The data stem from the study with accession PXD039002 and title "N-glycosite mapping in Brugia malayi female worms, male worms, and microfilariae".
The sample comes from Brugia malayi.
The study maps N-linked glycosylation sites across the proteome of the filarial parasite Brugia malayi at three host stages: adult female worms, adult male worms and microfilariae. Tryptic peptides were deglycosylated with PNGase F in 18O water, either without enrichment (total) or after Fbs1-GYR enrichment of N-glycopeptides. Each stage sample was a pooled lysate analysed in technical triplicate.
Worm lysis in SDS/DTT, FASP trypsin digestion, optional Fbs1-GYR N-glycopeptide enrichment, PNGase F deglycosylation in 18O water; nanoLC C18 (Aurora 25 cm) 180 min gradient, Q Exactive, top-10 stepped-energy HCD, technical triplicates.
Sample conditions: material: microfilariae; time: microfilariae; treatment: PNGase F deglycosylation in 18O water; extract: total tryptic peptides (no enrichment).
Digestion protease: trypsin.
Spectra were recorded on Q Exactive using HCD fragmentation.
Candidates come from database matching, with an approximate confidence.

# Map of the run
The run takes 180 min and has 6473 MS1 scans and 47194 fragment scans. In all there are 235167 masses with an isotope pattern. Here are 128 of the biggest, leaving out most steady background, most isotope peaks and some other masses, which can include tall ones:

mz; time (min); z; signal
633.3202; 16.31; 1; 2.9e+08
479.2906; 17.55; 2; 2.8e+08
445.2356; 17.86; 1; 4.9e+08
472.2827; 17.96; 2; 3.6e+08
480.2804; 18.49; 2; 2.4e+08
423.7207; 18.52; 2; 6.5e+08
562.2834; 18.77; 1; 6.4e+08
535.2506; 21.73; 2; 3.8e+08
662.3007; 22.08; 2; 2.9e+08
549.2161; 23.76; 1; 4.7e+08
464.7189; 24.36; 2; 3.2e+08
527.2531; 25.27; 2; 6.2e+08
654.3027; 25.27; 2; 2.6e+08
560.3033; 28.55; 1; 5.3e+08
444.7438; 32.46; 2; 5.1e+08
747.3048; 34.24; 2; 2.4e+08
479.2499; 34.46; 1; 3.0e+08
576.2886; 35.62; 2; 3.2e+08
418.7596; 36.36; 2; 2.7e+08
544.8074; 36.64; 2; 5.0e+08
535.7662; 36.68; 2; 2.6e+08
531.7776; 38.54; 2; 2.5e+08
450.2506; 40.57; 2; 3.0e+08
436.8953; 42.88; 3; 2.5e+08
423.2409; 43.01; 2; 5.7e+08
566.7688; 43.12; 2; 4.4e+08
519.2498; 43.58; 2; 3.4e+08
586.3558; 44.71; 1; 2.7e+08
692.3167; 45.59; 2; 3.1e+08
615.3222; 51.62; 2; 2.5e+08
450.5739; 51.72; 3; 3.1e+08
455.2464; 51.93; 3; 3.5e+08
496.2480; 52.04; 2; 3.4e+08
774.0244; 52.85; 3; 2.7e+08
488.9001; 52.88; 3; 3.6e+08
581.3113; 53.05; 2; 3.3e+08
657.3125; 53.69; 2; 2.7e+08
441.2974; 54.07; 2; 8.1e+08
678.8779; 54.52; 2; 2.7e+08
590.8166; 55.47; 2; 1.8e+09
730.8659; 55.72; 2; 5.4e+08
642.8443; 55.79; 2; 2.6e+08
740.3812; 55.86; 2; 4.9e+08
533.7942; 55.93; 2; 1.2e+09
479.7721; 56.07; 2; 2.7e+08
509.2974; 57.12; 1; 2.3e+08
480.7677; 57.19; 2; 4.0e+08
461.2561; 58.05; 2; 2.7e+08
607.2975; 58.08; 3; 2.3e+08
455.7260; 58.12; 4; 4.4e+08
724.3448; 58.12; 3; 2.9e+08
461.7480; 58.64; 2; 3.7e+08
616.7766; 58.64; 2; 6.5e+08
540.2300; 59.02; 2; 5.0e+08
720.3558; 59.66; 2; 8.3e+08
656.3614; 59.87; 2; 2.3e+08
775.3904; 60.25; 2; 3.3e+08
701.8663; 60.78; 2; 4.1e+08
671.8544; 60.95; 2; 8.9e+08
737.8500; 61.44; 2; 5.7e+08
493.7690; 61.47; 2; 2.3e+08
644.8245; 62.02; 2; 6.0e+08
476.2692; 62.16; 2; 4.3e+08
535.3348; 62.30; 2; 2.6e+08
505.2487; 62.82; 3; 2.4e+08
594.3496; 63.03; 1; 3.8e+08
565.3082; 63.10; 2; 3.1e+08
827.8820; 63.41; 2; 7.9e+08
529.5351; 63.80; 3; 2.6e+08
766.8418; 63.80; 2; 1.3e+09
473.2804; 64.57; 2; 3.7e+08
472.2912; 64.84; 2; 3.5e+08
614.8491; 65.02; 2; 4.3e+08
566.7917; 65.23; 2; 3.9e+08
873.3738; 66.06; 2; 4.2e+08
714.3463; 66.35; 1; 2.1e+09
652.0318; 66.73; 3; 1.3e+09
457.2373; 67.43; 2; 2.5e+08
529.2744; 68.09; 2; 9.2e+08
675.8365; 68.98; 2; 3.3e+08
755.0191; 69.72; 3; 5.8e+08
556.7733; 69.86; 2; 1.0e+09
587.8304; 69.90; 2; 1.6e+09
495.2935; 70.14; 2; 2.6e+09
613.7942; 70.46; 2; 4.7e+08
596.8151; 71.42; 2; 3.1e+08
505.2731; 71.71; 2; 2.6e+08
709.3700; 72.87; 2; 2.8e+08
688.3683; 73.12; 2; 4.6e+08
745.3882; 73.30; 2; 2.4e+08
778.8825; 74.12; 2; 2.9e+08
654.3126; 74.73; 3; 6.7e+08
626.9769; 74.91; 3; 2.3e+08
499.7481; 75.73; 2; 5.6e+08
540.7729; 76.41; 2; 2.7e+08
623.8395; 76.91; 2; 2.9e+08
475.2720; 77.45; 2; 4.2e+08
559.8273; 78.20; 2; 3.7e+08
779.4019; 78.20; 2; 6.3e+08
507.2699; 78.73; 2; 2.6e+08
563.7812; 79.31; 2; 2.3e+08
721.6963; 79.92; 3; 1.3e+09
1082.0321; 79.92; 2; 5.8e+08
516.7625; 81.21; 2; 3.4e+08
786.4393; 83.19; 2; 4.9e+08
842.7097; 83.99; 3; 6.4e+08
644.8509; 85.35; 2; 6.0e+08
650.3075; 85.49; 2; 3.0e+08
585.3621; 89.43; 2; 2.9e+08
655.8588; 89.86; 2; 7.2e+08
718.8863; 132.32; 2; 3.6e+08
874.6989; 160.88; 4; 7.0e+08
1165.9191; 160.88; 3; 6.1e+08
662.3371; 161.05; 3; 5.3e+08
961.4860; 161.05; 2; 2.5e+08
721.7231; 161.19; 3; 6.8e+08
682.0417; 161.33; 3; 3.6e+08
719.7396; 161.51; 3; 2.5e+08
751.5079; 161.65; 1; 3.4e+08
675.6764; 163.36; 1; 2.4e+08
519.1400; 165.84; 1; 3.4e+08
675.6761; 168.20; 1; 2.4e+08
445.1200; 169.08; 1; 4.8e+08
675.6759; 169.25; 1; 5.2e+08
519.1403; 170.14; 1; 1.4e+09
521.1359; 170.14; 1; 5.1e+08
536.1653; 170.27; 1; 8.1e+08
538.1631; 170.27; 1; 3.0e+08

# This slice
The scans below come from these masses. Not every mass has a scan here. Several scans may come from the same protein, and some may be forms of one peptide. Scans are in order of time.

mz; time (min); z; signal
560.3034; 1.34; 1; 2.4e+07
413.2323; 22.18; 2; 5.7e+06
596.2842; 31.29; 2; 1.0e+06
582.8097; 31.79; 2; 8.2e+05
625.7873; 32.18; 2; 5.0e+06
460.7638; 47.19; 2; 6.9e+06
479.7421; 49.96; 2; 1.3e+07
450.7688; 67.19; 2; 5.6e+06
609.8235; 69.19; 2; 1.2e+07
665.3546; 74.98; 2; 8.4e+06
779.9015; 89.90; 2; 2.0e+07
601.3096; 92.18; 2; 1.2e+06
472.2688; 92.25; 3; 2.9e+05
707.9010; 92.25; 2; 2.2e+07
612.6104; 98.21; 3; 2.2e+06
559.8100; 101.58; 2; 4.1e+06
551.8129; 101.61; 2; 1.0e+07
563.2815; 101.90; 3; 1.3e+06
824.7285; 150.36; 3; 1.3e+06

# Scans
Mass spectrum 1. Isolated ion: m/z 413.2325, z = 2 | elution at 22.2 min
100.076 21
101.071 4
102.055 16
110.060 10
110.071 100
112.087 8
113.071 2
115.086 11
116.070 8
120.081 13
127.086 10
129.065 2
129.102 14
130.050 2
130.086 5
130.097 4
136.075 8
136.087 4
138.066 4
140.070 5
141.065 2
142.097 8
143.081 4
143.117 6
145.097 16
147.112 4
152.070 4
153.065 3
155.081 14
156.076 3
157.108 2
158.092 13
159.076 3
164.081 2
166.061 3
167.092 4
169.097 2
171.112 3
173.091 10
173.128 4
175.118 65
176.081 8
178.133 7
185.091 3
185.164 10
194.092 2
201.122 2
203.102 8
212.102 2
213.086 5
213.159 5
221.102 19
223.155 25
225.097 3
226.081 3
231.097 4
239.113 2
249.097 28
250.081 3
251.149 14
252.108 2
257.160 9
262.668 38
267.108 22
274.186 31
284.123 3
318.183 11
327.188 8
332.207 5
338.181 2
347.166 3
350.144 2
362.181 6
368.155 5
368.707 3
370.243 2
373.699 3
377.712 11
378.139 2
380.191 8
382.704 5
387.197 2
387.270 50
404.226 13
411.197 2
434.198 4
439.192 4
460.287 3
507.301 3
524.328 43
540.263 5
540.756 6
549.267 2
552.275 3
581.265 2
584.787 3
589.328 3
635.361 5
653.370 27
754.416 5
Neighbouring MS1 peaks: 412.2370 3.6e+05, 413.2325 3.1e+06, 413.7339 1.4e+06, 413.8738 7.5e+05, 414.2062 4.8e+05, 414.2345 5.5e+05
Best hit: ATEHIVR
Certainty: 0.99
Source protein: Oligomycin sensitivity conferral protein (bma-atp-3, A0A0J9XNU5)
Peak annotations:
102.055 E immonium
110.071 H immonium
112.087 R-NH3 immonium
145.097 a2
155.081 b2-H2O
157.108 y1-H2O
158.092 y1-NH3
173.091 b2
175.118 y1
185.164 IV-CO internal
203.102 TE-CO internal
213.086 TE-H2O internal
213.159 IV internal
223.155 HI-CO internal
231.097 TE internal
239.113 EH-CO internal
249.097 EH-H2O internal
251.149 HI internal
257.160 y2-NH3
262.668 y4++
267.108 EH internal
274.186 y2
284.123 b3-H2O
318.183 y5-H2O++
327.188 y5++
350.144 TEH-H2O internal
362.181 EHI-H2O internal
368.155 TEH internal
368.707 y6-H2O++
370.243 y3-NH3
377.712 y6++
380.191 EHI internal
387.270 y3
404.226 precursor-H2O++
411.197 a4
439.192 b4
507.301 y4-NH3
524.328 y4
552.275 b5
635.361 y5-H2O
653.370 y5
754.416 y6

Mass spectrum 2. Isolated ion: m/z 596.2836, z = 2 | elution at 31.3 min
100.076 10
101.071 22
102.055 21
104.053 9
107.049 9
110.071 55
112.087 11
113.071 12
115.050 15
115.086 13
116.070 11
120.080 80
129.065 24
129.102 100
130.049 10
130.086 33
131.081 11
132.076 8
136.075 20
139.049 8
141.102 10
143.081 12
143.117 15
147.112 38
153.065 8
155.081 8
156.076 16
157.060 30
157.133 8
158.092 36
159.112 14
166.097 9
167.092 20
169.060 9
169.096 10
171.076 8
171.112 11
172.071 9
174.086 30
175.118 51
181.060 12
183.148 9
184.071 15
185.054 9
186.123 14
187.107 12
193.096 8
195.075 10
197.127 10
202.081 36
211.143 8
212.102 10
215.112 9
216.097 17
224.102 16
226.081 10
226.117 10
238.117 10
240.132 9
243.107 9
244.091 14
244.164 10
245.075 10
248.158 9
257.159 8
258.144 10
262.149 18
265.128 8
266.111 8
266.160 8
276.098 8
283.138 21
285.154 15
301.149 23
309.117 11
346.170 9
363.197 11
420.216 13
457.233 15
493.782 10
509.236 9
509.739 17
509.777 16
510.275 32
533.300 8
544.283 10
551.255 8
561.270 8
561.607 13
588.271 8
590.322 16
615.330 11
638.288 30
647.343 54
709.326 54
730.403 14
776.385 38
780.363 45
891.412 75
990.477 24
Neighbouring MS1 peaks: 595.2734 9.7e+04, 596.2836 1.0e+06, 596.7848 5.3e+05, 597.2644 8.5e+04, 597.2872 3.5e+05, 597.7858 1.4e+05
Best hit: NSVDEGGGITSR
Certainty: 0.99
Source protein: BMA-NKCC-1 (Bma-nkcc-1, A0A1I9GEI1)
Peak annotations:
102.055 E immonium
112.087 R-NH3 immonium
158.092 y1-NH3
172.071 GGG internal
174.086 a2
175.118 y1
184.071 b2-H2O
185.054 b2-NH3
202.081 b2
226.081 EGG-H2O internal
244.091 EGG internal
262.149 y2
283.138 b3-H2O
285.154 GGGI internal
301.149 b3
346.170 y3-NH3
363.197 y3
533.300 y5
590.322 y6
647.343 y7
776.385 y8
891.412 y9
990.477 y10

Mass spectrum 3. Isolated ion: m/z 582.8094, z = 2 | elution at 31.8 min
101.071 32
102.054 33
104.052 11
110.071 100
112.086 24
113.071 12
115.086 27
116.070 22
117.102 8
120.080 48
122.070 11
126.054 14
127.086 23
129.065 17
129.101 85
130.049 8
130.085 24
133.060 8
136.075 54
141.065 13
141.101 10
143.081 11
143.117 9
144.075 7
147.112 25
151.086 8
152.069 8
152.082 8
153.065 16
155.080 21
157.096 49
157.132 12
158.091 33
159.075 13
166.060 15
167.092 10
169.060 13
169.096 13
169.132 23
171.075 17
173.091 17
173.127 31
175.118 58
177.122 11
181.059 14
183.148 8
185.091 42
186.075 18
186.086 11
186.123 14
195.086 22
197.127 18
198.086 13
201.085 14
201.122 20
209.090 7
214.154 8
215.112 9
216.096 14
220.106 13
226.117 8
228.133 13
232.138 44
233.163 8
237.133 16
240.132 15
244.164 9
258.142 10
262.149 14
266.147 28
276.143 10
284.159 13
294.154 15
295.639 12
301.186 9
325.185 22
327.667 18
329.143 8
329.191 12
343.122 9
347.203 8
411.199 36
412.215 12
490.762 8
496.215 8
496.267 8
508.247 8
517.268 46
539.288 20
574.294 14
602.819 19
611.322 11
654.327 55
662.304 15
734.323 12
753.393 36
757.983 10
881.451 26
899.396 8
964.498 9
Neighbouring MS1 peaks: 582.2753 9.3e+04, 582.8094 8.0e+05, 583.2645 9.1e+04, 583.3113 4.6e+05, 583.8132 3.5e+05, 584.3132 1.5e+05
Best hit: SPVQVHGVEGR
Certainty: 0.99
Source protein: Oligomycin sensitivity conferral protein (bma-atp-3, A0A0J9XNU5)
Peak annotations:
101.071 Q immonium
102.054 E immonium
110.071 H immonium
112.086 R-NH3 immonium
157.096 a2
158.091 y1-NH3
175.118 y1
185.091 b2
215.112 y2-NH3
232.138 y2
266.147 b3-H2O
284.159 b3
294.154 VHG internal
325.185 PVQ internal
327.667 y6++
412.215 b4
490.762 y9++
517.268 y5
539.288 y10++
574.294 precursor-NH3++
654.327 y6
753.393 y7
881.451 y8

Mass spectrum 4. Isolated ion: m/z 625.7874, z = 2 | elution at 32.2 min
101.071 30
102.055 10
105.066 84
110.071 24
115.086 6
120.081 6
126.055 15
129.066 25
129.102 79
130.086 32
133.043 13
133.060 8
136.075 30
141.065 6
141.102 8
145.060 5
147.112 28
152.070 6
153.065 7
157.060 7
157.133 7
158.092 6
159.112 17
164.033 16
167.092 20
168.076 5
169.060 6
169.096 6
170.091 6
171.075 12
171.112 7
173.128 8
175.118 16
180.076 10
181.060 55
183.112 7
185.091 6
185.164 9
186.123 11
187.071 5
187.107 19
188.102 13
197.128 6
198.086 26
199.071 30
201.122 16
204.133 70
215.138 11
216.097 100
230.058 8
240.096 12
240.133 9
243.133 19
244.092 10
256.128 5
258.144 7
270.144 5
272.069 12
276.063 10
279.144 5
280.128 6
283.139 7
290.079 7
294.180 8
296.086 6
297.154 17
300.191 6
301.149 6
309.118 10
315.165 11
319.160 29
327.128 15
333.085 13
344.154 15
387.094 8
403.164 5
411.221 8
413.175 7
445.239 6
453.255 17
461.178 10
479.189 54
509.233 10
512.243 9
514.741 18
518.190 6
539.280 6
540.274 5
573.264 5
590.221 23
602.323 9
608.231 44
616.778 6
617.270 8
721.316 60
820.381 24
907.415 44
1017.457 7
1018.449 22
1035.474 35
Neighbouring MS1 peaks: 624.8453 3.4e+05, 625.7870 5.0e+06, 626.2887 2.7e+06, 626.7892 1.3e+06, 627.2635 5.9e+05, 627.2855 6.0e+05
Best hit: SQQSVLEC[Carbamidomethyl]DGK
Certainty: 0.99
Source protein: Bm324 (Bm324, A0A0J9XPL4)
Peak annotations:
101.071 Q immonium
102.055 E immonium
129.102 y1-H2O
130.086 y1-NH3
133.043 C(cam) immonium
147.112 y1
186.123 y2-H2O
187.107 y2-NH3
188.102 a2
198.086 b2-H2O
199.071 b2-NH3
204.133 y2
215.138 LE-CO internal
216.097 b2
243.133 LE internal
272.069 EC[Carbamidomethyl]-H2O internal
276.063 C[Carbamidomethyl]D internal
290.079 EC[Carbamidomethyl] internal
297.154 QSV-H2O internal
300.191 SVL internal
301.149 y3-H2O
315.165 QSV internal
319.160 y3
327.128 b3-NH3
333.085 C[Carbamidomethyl]DG internal
344.154 b3
403.164 LEC[Carbamidomethyl] internal
413.175 b4-H2O
461.178 y4-H2O
479.189 y4
509.233 y9-H2O++
512.243 b5-H2O
518.190 LEC[Carbamidomethyl]D internal
573.264 y10-H2O++
590.221 y5-H2O
608.231 y5
616.778 precursor-H2O++
617.270 precursor-NH3++
721.316 y6
820.381 y7
907.415 y8
1017.457 y9-H2O
1018.449 y9-NH3
1035.474 y9

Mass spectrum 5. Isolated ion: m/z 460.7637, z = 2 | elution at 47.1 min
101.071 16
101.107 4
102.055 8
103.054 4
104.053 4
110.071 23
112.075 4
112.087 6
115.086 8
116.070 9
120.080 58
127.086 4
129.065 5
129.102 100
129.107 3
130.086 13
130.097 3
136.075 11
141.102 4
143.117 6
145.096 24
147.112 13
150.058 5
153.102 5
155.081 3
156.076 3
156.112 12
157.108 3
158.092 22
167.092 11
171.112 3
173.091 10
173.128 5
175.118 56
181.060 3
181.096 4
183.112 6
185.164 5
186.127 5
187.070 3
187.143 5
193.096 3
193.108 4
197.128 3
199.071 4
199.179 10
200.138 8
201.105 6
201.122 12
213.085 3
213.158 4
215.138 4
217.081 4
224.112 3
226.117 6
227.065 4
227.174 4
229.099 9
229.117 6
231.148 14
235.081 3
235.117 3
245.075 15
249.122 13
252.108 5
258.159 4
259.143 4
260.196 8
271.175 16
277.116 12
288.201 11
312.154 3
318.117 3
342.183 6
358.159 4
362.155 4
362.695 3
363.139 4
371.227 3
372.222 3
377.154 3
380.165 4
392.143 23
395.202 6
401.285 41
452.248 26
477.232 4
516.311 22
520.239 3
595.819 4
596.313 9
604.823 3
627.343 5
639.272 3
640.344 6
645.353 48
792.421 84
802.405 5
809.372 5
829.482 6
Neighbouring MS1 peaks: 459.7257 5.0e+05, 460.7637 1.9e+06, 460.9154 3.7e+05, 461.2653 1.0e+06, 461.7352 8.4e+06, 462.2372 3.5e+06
Best hit: KFEDILR
Certainty: 0.99
Source protein: Oligomycin sensitivity conferral protein (bma-atp-3, A0A0J9XNU5)
Peak annotations:
101.107 a1
102.055 E immonium
112.087 R-NH3 immonium
120.080 F immonium
157.108 y1-H2O
158.092 y1-NH3
175.118 y1
252.108 b4-NH3++
258.159 b2-H2O
259.143 b2-NH3
271.175 y2-NH3
288.201 y2
358.159 EDI internal
392.143 FED internal
401.285 y3
452.248 precursor-NH3++
516.311 y4
520.239 b4
627.343 y5-H2O
645.353 y5
792.421 y6

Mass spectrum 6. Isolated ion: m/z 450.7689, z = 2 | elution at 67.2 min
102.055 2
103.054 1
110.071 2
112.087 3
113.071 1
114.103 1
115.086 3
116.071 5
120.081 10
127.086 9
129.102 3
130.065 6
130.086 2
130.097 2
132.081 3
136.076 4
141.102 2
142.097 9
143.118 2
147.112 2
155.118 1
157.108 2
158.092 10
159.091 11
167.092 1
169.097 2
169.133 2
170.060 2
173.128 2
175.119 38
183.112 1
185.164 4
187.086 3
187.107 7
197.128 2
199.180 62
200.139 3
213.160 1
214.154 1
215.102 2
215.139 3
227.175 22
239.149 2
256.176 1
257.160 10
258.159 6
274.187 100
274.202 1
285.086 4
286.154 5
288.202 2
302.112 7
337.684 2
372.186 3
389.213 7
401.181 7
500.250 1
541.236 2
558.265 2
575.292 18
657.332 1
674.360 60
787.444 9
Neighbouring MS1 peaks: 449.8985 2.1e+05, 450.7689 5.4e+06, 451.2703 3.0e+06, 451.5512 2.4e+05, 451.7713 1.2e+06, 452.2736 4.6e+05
Best hit: IIVWDVR
Certainty: 0.95
Source protein: BMA-BUB-3, isoform d (Bma-bub-3, A0A1P6BLI1)
Peak annotations:
112.087 R-NH3 immonium
157.108 y1-H2O
158.092 y1-NH3
159.091 W immonium
175.119 y1
185.164 IV-CO internal
187.107 DV-CO internal
199.180 a2
213.160 IV internal
215.102 DV internal
227.175 b2
256.176 y2-H2O
257.160 y2-NH3
258.159 VW-CO internal
274.187 y2
286.154 VW internal
302.112 WD internal
337.684 y5++
372.186 y3-NH3
389.213 y3
401.181 VWD internal
500.250 VWDV internal
558.265 y4-NH3
575.292 y4
657.332 y5-NH3
674.360 y5
787.444 y6

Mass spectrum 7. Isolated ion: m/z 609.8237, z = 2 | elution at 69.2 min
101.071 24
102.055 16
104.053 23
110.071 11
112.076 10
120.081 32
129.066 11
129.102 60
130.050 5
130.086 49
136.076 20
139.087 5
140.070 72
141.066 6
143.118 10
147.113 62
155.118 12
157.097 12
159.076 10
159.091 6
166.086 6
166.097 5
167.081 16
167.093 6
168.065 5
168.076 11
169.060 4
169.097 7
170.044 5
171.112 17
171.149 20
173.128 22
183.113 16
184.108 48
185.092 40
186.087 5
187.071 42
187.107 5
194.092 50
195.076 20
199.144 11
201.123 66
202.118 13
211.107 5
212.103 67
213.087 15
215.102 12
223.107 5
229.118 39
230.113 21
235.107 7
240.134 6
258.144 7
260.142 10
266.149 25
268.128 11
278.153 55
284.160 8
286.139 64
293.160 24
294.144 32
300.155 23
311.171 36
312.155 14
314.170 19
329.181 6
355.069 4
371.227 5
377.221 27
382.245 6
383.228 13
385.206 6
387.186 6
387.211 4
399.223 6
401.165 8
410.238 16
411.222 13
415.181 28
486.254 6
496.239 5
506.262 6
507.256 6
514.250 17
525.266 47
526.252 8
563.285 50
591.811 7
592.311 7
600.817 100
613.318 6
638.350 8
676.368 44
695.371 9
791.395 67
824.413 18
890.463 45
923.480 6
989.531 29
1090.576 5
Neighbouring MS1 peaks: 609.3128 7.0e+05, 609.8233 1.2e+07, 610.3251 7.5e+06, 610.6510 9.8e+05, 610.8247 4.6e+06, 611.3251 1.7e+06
Best hit: QTVVDIGEVMK
Certainty: 0.99
Source protein: Bm324 (Bm324, A0A0J9XPL4)
Peak annotations:
101.071 a1
102.055 E immonium
104.053 M immonium
129.102 y1-H2O
130.086 y1-NH3
143.118 IG-CO internal
147.113 y1
159.076 GE-CO internal
169.060 GE-H2O internal
171.112 IG internal
171.149 VV-CO internal
173.128 TV-CO internal
183.113 TV-H2O internal
187.071 GE internal
187.107 VD-CO internal
199.144 VV internal
201.123 TV internal
202.118 a2
212.103 b2-H2O
213.087 b2-NH3
215.102 VD internal
229.118 DI internal
230.113 b2
260.142 y2-H2O
278.153 y2
286.139 DIG internal
300.155 IGE internal
311.171 b3-H2O
312.155 b3-NH3
314.170 VVD internal
329.181 b3
377.221 y3
385.206 VDIG internal
399.223 IGEV internal
410.238 b4-H2O
411.222 b4-NH3
415.181 DIGE internal
506.262 y4
525.266 b5-H2O
526.252 b5-NH3
563.285 y5
600.817 precursor-H2O++
638.350 b6-H2O
676.368 y6
695.371 b7-H2O
791.395 y7
824.413 b8-H2O
890.463 y8
923.480 b9-H2O
989.531 y9
1090.576 y10

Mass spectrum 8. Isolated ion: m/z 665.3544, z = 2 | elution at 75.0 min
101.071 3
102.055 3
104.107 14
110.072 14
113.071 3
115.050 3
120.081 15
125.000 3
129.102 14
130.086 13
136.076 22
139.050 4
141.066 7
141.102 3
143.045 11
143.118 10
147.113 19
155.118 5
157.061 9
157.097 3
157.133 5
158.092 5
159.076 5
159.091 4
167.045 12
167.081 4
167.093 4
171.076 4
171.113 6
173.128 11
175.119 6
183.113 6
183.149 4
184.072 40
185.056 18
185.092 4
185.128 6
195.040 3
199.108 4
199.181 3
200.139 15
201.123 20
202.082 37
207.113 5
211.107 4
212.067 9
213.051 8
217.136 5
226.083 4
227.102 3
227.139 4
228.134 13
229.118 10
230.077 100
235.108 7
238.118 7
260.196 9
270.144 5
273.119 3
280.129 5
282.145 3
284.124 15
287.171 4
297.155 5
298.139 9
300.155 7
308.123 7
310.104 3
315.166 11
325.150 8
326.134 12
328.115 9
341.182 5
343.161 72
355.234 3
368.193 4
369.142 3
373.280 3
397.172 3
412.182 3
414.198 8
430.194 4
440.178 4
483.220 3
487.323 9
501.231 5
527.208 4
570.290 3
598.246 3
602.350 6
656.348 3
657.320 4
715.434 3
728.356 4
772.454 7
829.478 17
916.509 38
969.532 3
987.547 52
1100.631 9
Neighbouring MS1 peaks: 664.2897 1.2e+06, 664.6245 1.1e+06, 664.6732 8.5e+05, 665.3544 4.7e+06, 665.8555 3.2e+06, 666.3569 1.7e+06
Best hit: NDIASGGLDNLIK
Certainty: 0.99
Source protein: BMA-BUB-3, isoform d (Bma-bub-3, A0A1P6BLI1)
Peak annotations:
115.050 GG internal
129.102 y1-H2O
130.086 y1-NH3
141.066 AS-H2O internal
143.118 GL-CO internal
147.113 y1
157.133 IA-CO internal
159.076 AS internal
171.113 GL internal
185.128 IA internal
200.139 NL-CO internal
201.123 DI-CO internal
202.082 a2
212.067 b2-H2O
213.051 b2-NH3
228.134 NL internal
229.118 DI internal
230.077 b2
260.196 y2
273.119 ASGG internal
300.155 DIA internal
315.166 a3
325.150 b3-H2O
326.134 b3-NH3
343.161 b3
373.280 y3
397.172 b4-NH3
414.198 b4
483.220 b5-H2O
487.323 y4
501.231 b5
598.246 b7-NH3
602.350 y5
656.348 precursor-H2O++
715.434 y6
728.356 b8
772.454 y7
829.478 y8
916.509 y9
969.532 y10-H2O
987.547 y10
1100.631 y11

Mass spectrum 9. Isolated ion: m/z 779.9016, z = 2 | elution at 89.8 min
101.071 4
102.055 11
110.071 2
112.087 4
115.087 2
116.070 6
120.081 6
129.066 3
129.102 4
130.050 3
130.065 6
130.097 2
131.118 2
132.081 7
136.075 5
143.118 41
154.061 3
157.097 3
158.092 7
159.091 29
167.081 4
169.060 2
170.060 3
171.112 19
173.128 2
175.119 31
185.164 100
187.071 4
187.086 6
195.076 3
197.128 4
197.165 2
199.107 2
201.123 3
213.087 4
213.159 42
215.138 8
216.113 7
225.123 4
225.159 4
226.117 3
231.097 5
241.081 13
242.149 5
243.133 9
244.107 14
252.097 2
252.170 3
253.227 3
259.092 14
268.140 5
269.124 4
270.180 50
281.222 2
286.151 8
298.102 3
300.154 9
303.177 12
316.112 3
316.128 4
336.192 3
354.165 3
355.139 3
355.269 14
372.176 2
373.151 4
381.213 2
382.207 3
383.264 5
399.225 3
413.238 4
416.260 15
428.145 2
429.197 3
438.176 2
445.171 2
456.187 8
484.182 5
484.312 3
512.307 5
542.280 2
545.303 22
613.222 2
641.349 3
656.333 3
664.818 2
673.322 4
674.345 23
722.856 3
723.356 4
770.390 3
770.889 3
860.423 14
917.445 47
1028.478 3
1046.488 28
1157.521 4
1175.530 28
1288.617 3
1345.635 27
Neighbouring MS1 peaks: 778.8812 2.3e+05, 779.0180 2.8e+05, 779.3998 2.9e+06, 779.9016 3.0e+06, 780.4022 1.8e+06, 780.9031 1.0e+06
Best hit: not identified

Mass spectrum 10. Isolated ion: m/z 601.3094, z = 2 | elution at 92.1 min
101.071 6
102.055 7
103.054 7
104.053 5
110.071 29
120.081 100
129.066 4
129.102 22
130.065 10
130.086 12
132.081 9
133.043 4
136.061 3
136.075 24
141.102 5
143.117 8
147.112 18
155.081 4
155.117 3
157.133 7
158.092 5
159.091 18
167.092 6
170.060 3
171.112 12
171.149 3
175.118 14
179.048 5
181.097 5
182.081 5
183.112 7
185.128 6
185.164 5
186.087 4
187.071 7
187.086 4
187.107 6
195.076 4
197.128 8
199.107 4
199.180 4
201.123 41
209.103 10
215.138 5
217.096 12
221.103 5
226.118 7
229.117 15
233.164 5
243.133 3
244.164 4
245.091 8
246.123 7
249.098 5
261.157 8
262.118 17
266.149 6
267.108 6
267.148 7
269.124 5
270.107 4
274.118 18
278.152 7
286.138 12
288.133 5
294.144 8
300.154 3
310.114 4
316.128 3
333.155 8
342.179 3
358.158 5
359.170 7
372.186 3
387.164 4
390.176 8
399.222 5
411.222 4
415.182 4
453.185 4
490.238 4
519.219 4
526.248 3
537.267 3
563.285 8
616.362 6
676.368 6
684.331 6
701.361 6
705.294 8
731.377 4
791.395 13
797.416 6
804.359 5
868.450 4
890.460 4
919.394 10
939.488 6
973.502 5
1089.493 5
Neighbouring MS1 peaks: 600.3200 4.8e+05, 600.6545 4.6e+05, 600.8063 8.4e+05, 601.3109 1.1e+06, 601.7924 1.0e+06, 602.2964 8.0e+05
Against scan 7, this peptide measures about 17.03 Da lighter. Recurring here: that scan's y1, y2, y5, y6, y7 and y8.
Best hit: [Gln->pyro-Glu]-QTVVDIGEVMK
Certainty: 0.90
Source protein: Bm324 (Bm324, A0A0J9XPL4)
Peak annotations:
101.071 Q immonium
102.055 E immonium
104.053 M immonium
129.102 y1-H2O
130.086 y1-NH3
147.112 y1
195.076 b2-H2O
278.152 y2
294.144 b3-H2O
411.222 b4
526.248 b5
563.285 y5
676.368 y6
791.395 y7
890.460 y8

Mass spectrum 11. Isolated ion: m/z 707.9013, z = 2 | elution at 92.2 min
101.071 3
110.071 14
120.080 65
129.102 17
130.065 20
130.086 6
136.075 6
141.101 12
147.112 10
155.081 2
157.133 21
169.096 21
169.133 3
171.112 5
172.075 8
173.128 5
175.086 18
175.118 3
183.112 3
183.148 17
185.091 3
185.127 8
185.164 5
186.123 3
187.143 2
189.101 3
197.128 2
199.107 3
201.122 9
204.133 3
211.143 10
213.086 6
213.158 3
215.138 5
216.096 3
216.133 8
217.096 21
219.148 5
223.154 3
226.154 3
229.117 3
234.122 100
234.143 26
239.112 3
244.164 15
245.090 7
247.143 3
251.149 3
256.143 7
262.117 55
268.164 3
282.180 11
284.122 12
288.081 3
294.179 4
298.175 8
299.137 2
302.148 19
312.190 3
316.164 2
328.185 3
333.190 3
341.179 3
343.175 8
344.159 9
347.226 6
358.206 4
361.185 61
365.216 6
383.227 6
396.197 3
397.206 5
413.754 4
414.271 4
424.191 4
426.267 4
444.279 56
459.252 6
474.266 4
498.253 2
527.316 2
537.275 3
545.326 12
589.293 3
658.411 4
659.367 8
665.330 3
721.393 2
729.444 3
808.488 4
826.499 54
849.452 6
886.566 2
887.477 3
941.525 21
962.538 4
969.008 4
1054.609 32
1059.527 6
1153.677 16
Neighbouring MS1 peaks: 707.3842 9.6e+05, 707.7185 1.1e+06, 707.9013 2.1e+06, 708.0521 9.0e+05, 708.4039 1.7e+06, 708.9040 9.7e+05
Best hit: NFVLDPALTPLSK
Certainty: 0.99
Source protein: Oligomycin sensitivity conferral protein (bma-atp-3, A0A0J9XNU5)
Peak annotations:
120.080 F immonium
129.102 y1-H2O
130.086 y1-NH3
141.101 PA-CO internal
147.112 y1
169.096 PA internal
171.112 TP-CO internal
173.128 LS-CO internal
183.112 LS-H2O internal
183.148 PL-CO internal
185.091 DP-CO internal
185.164 VL-CO internal
187.143 LT-CO internal
197.128 LT-H2O internal
199.107 TP internal
201.122 LS internal
211.143 PL internal
213.086 DP internal
213.158 VL internal
215.138 LT internal
216.133 y2-H2O
219.148 FV-CO internal
229.117 LD internal
234.122 a2
234.143 y2
245.090 b2-NH3
247.143 FV internal
262.117 b2
282.180 PAL internal
284.122 DPA internal
294.179 LTP-H2O internal
298.175 PLS internal
312.190 LTP internal
328.185 VLD internal
333.190 a3
343.175 b3-H2O
344.159 b3-NH3
347.226 y3
361.185 b3
383.227 PALT internal
397.206 LDPA internal
413.754 y8++
426.267 y4-H2O
444.279 y4
474.266 b4
527.316 y5-H2O
545.326 y5
589.293 b5
658.411 y6
729.444 y7
808.488 y8-H2O
826.499 y8
941.525 y9
1054.609 y10
1153.677 y11
Another precursor seems to contribute: ALANTHIQIVGDDLTVTNPK/3 at m/z 707.38, with b2 185.127, y2 244.164, y3 358.206, y4 459.252, y6 659.367, b7 721.393, b8 849.452, y8 887.477, b9 962.538, y10 1059.527

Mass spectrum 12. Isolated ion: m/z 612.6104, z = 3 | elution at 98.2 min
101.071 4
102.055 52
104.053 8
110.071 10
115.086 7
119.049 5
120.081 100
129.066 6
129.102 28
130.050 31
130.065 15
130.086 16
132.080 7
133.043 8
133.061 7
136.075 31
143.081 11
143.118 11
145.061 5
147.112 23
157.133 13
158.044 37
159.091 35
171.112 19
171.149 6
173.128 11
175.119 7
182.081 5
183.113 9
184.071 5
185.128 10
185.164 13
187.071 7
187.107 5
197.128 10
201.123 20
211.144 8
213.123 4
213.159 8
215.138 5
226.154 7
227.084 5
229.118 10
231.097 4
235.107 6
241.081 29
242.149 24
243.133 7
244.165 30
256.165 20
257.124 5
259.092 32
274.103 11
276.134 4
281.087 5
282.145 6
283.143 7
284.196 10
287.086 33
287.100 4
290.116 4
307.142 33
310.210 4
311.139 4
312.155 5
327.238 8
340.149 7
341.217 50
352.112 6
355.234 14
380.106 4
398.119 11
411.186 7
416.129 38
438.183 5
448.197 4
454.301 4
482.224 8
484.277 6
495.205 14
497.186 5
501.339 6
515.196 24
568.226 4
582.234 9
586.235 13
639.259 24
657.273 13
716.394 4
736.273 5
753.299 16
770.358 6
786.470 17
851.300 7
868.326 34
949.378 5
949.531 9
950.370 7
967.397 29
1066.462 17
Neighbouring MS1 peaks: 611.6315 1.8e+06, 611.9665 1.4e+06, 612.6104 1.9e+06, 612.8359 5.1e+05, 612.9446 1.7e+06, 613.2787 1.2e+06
Best hit: no peptide assigned

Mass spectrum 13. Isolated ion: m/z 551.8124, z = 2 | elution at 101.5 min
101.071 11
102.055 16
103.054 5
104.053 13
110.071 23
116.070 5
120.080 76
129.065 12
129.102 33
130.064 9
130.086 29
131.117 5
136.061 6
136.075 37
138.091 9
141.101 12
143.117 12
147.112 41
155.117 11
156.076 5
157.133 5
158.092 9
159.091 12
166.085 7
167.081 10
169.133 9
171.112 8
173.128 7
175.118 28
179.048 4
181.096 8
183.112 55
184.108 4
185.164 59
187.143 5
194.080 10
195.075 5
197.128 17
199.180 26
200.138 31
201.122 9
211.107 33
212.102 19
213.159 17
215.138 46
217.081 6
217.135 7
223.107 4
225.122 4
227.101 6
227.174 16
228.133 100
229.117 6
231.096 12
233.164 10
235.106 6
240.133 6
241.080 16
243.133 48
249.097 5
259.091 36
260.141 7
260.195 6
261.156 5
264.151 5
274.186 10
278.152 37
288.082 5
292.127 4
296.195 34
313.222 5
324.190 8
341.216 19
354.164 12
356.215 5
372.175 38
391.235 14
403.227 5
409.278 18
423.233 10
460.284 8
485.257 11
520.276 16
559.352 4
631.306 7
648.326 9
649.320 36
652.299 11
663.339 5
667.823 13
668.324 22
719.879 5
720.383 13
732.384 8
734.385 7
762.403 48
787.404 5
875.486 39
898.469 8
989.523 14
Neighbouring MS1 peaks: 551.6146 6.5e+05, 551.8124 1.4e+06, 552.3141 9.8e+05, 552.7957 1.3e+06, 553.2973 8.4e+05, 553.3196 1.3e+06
Best hit: LNLLEEIMK
Certainty: 0.99
Source protein: Oligomycin sensitivity conferral protein (bma-atp-3, A0A0J9XNU5)
Peak annotations:
102.055 E immonium
104.053 M immonium
129.102 y1-H2O
130.086 y1-NH3
147.112 y1
200.138 a2
211.107 b2-NH3
228.133 b2
260.141 y2-H2O
278.152 y2
313.222 a3
324.190 b3-NH3
341.216 b3
354.164 LEE-H2O internal
356.215 LLE internal
372.175 LEE internal
391.235 y3
485.257 LLEE internal
520.276 y4
631.306 y5-H2O
649.320 y5
762.403 y6
875.486 y7
989.523 y8

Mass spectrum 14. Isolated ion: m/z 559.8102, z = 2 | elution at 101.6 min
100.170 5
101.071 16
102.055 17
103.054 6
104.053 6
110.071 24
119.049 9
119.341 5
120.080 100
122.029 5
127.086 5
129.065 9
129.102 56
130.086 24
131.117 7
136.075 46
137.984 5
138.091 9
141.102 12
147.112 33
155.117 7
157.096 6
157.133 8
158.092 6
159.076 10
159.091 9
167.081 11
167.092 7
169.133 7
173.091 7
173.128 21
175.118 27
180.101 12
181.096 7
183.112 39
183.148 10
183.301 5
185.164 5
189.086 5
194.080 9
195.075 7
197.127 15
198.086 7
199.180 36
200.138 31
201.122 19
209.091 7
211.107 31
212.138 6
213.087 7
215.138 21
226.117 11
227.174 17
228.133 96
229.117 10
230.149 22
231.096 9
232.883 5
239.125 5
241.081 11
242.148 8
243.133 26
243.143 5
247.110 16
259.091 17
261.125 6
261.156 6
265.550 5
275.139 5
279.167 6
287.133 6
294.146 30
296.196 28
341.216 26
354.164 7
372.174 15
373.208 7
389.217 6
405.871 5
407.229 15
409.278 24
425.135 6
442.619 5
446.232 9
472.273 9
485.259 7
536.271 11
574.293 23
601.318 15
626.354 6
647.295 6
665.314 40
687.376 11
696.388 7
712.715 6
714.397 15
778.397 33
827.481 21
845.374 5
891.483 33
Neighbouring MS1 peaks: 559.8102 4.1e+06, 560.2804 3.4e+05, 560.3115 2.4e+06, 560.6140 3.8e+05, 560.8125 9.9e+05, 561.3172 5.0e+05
Compared with scan 13, this peptide measures about 16.00 Da heavier. Recurring here: that scan's b2, b3 and y1. Moved by the same mass: scan 13's y2 to 294.146, y3 to 407.229, y4 to 536.271, y5 to 665.314, y6 to 778.397.
Best hit: LNLLEEIM[Oxidation]K
Certainty: 0.99
Source protein: Oligomycin sensitivity conferral protein (bma-atp-3, A0A0J9XNU5)
Peak annotations:
102.055 E immonium
104.053 M immonium
129.102 y1-H2O
130.086 y1-NH3
147.112 y1
200.138 a2
211.107 b2-NH3
228.133 b2
230.149 y2-CH4SO
294.146 y2
341.216 b3
354.164 LEE-H2O internal
372.174 LEE internal
389.217 y3-H2O
407.229 y3
472.273 y4-CH4SO
485.259 LLEE internal
536.271 y4
601.318 y5-CH4SO
665.314 y5
714.397 y6-CH4SO
778.397 y6
827.481 y7-CH4SO
891.483 y7

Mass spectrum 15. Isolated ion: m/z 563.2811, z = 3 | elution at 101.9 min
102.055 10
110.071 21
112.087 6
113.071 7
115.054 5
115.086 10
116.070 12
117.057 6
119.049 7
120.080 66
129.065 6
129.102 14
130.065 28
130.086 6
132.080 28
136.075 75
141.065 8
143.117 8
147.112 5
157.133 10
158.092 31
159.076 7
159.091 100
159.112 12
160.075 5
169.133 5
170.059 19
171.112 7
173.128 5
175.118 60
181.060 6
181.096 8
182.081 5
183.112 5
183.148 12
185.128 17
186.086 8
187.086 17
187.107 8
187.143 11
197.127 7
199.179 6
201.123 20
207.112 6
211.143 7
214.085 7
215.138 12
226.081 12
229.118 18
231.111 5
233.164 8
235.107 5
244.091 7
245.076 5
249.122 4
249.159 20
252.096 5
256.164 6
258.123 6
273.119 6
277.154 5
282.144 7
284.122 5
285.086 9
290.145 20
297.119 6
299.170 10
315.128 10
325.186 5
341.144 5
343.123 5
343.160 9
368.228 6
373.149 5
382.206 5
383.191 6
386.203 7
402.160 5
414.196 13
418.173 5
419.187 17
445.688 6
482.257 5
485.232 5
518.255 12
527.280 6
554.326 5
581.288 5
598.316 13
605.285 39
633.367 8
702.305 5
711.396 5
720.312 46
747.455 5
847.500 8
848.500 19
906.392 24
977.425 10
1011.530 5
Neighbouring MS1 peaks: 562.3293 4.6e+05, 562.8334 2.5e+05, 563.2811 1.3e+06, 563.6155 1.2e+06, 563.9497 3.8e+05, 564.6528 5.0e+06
Best hit: VENAIALAWDSVEDR
Certainty: 0.99
Source protein: BMA-LRP-1, isoform b (Bma-lrp-1, A0A1I9FZQ7)
Peak annotations:
102.055 E immonium
112.087 R-NH3 immonium
158.092 y1-NH3
159.091 W immonium
175.118 y1
201.123 a2
229.118 b2
256.164 AIA internal
273.119 y2-NH3
290.145 y2
297.119 ENA-H2O internal
299.170 NAI internal
315.128 ENA internal
343.160 b3
373.149 AWD internal
386.203 a4
402.160 y3-NH3
414.196 b4
419.187 y3
518.255 y4
527.280 b5
598.316 b6
605.285 y5
702.305 y6-H2O
711.396 b7
720.312 y6
906.392 y7
977.425 y8

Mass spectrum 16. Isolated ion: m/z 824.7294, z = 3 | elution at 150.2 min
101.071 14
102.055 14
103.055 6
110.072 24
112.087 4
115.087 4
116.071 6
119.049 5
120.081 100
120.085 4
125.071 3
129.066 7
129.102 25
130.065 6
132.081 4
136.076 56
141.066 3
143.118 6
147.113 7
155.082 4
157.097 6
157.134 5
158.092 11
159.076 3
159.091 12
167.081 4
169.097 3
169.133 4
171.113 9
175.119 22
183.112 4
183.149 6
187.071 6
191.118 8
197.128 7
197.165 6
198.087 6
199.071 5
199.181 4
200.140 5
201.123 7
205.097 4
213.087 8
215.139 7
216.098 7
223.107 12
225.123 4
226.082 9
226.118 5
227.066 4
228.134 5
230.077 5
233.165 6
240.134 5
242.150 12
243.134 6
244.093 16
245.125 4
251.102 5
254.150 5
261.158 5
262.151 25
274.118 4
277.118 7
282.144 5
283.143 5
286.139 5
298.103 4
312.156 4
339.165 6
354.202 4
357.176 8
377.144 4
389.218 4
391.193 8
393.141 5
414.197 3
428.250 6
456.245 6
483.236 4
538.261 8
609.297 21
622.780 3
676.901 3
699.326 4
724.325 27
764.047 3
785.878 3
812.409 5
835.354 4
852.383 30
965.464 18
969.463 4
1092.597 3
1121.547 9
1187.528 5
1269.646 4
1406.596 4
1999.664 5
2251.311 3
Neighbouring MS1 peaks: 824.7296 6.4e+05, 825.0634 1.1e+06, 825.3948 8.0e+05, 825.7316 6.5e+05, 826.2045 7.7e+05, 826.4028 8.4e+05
Best hit: GVEGLNEINDYFGVIQDAFESR
Certainty: 0.99
Source protein: BMA-NKCC-1 (Bma-nkcc-1, A0A1I9GEI1)
Peak annotations:
101.071 Q immonium
102.055 E immonium
112.087 R-NH3 immonium
120.081 F immonium
129.102 a2
136.076 Y immonium
143.118 GL-CO internal
157.097 b2
158.092 y1-NH3
159.076 EG-CO internal
171.113 GL internal
175.119 y1
187.071 EG internal
200.140 LN-CO internal
205.097 FG internal
215.139 EI-CO internal
216.098 NE-CO internal
225.123 EI-H2O internal
226.082 NE-H2O internal
228.134 LN internal
230.077 ND internal
242.150 IQ internal
243.134 EI internal
244.093 NE internal
245.125 y2-NH3
262.151 y2
277.118 FE internal
286.139 b3
339.165 LNE-H2O internal
357.176 LNE internal
391.193 y3
393.141 NDY internal
414.197 EGLN internal
428.250 a5
456.245 b5
483.236 y8++
538.261 y4
609.297 y5
699.326 b7
724.325 y6
812.409 b8
835.354 y7-NH3
852.383 y7
965.464 y8
1121.547 y10
1187.528 b11-NH3

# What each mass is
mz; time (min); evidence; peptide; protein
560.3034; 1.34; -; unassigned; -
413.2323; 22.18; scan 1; ATEHIVR; bma-atp-3
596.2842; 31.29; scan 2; NSVDEGGGITSR; Bma-nkcc-1
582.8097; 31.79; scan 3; SPVQVHGVEGR; bma-atp-3
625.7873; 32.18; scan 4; SQQSVLEC[Carbamidomethyl]DGK; Bm324
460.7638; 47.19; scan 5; KFEDILR; bma-atp-3
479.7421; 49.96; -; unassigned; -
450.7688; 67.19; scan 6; IIVWDVR; Bma-bub-3
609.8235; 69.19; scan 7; QTVVDIGEVMK; Bm324
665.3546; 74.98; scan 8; NDIASGGLDNLIK; Bma-bub-3
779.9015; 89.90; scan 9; unassigned; -
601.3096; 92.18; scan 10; [Gln->pyro-Glu]-QTVVDIGEVMK; Bm324
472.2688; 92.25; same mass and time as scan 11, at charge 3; NFVLDPALTPLSK; bma-atp-3
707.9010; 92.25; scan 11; NFVLDPALTPLSK; bma-atp-3
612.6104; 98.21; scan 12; unassigned; -
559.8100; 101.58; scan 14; LNLLEEIM[Oxidation]K; bma-atp-3
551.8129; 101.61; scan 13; LNLLEEIMK; bma-atp-3
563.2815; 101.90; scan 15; VENAIALAWDSVEDR; Bma-lrp-1
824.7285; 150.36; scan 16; GVEGLNEINDYFGVIQDAFESR; Bma-nkcc-1

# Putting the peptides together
- Scans 1, 3, 5, 11, 13 and 14: 5 peptides of Oligomycin sensitivity conferral protein (bma-atp-3, A0A0J9XNU5). These scans cover residues 18-35, 72-84, 114-122 and 200-206 of its 209 residues.
- Scans 2 and 16: 2 peptides of BMA-NKCC-1 (Bma-nkcc-1, A0A1I9GEI1). These scans cover residues 217-228 and 1069-1090 of its 1552 residues.
- Scans 4, 7 and 10: 2 peptides of Bm324 (Bm324, A0A0J9XPL4). These scans cover residues 48-69 of its 124 residues.
- Scans 6 and 8: 2 peptides of BMA-BUB-3, isoform d (Bma-bub-3, A0A1P6BLI1). These scans cover residues 77-89 and 168-174 of its 338 residues.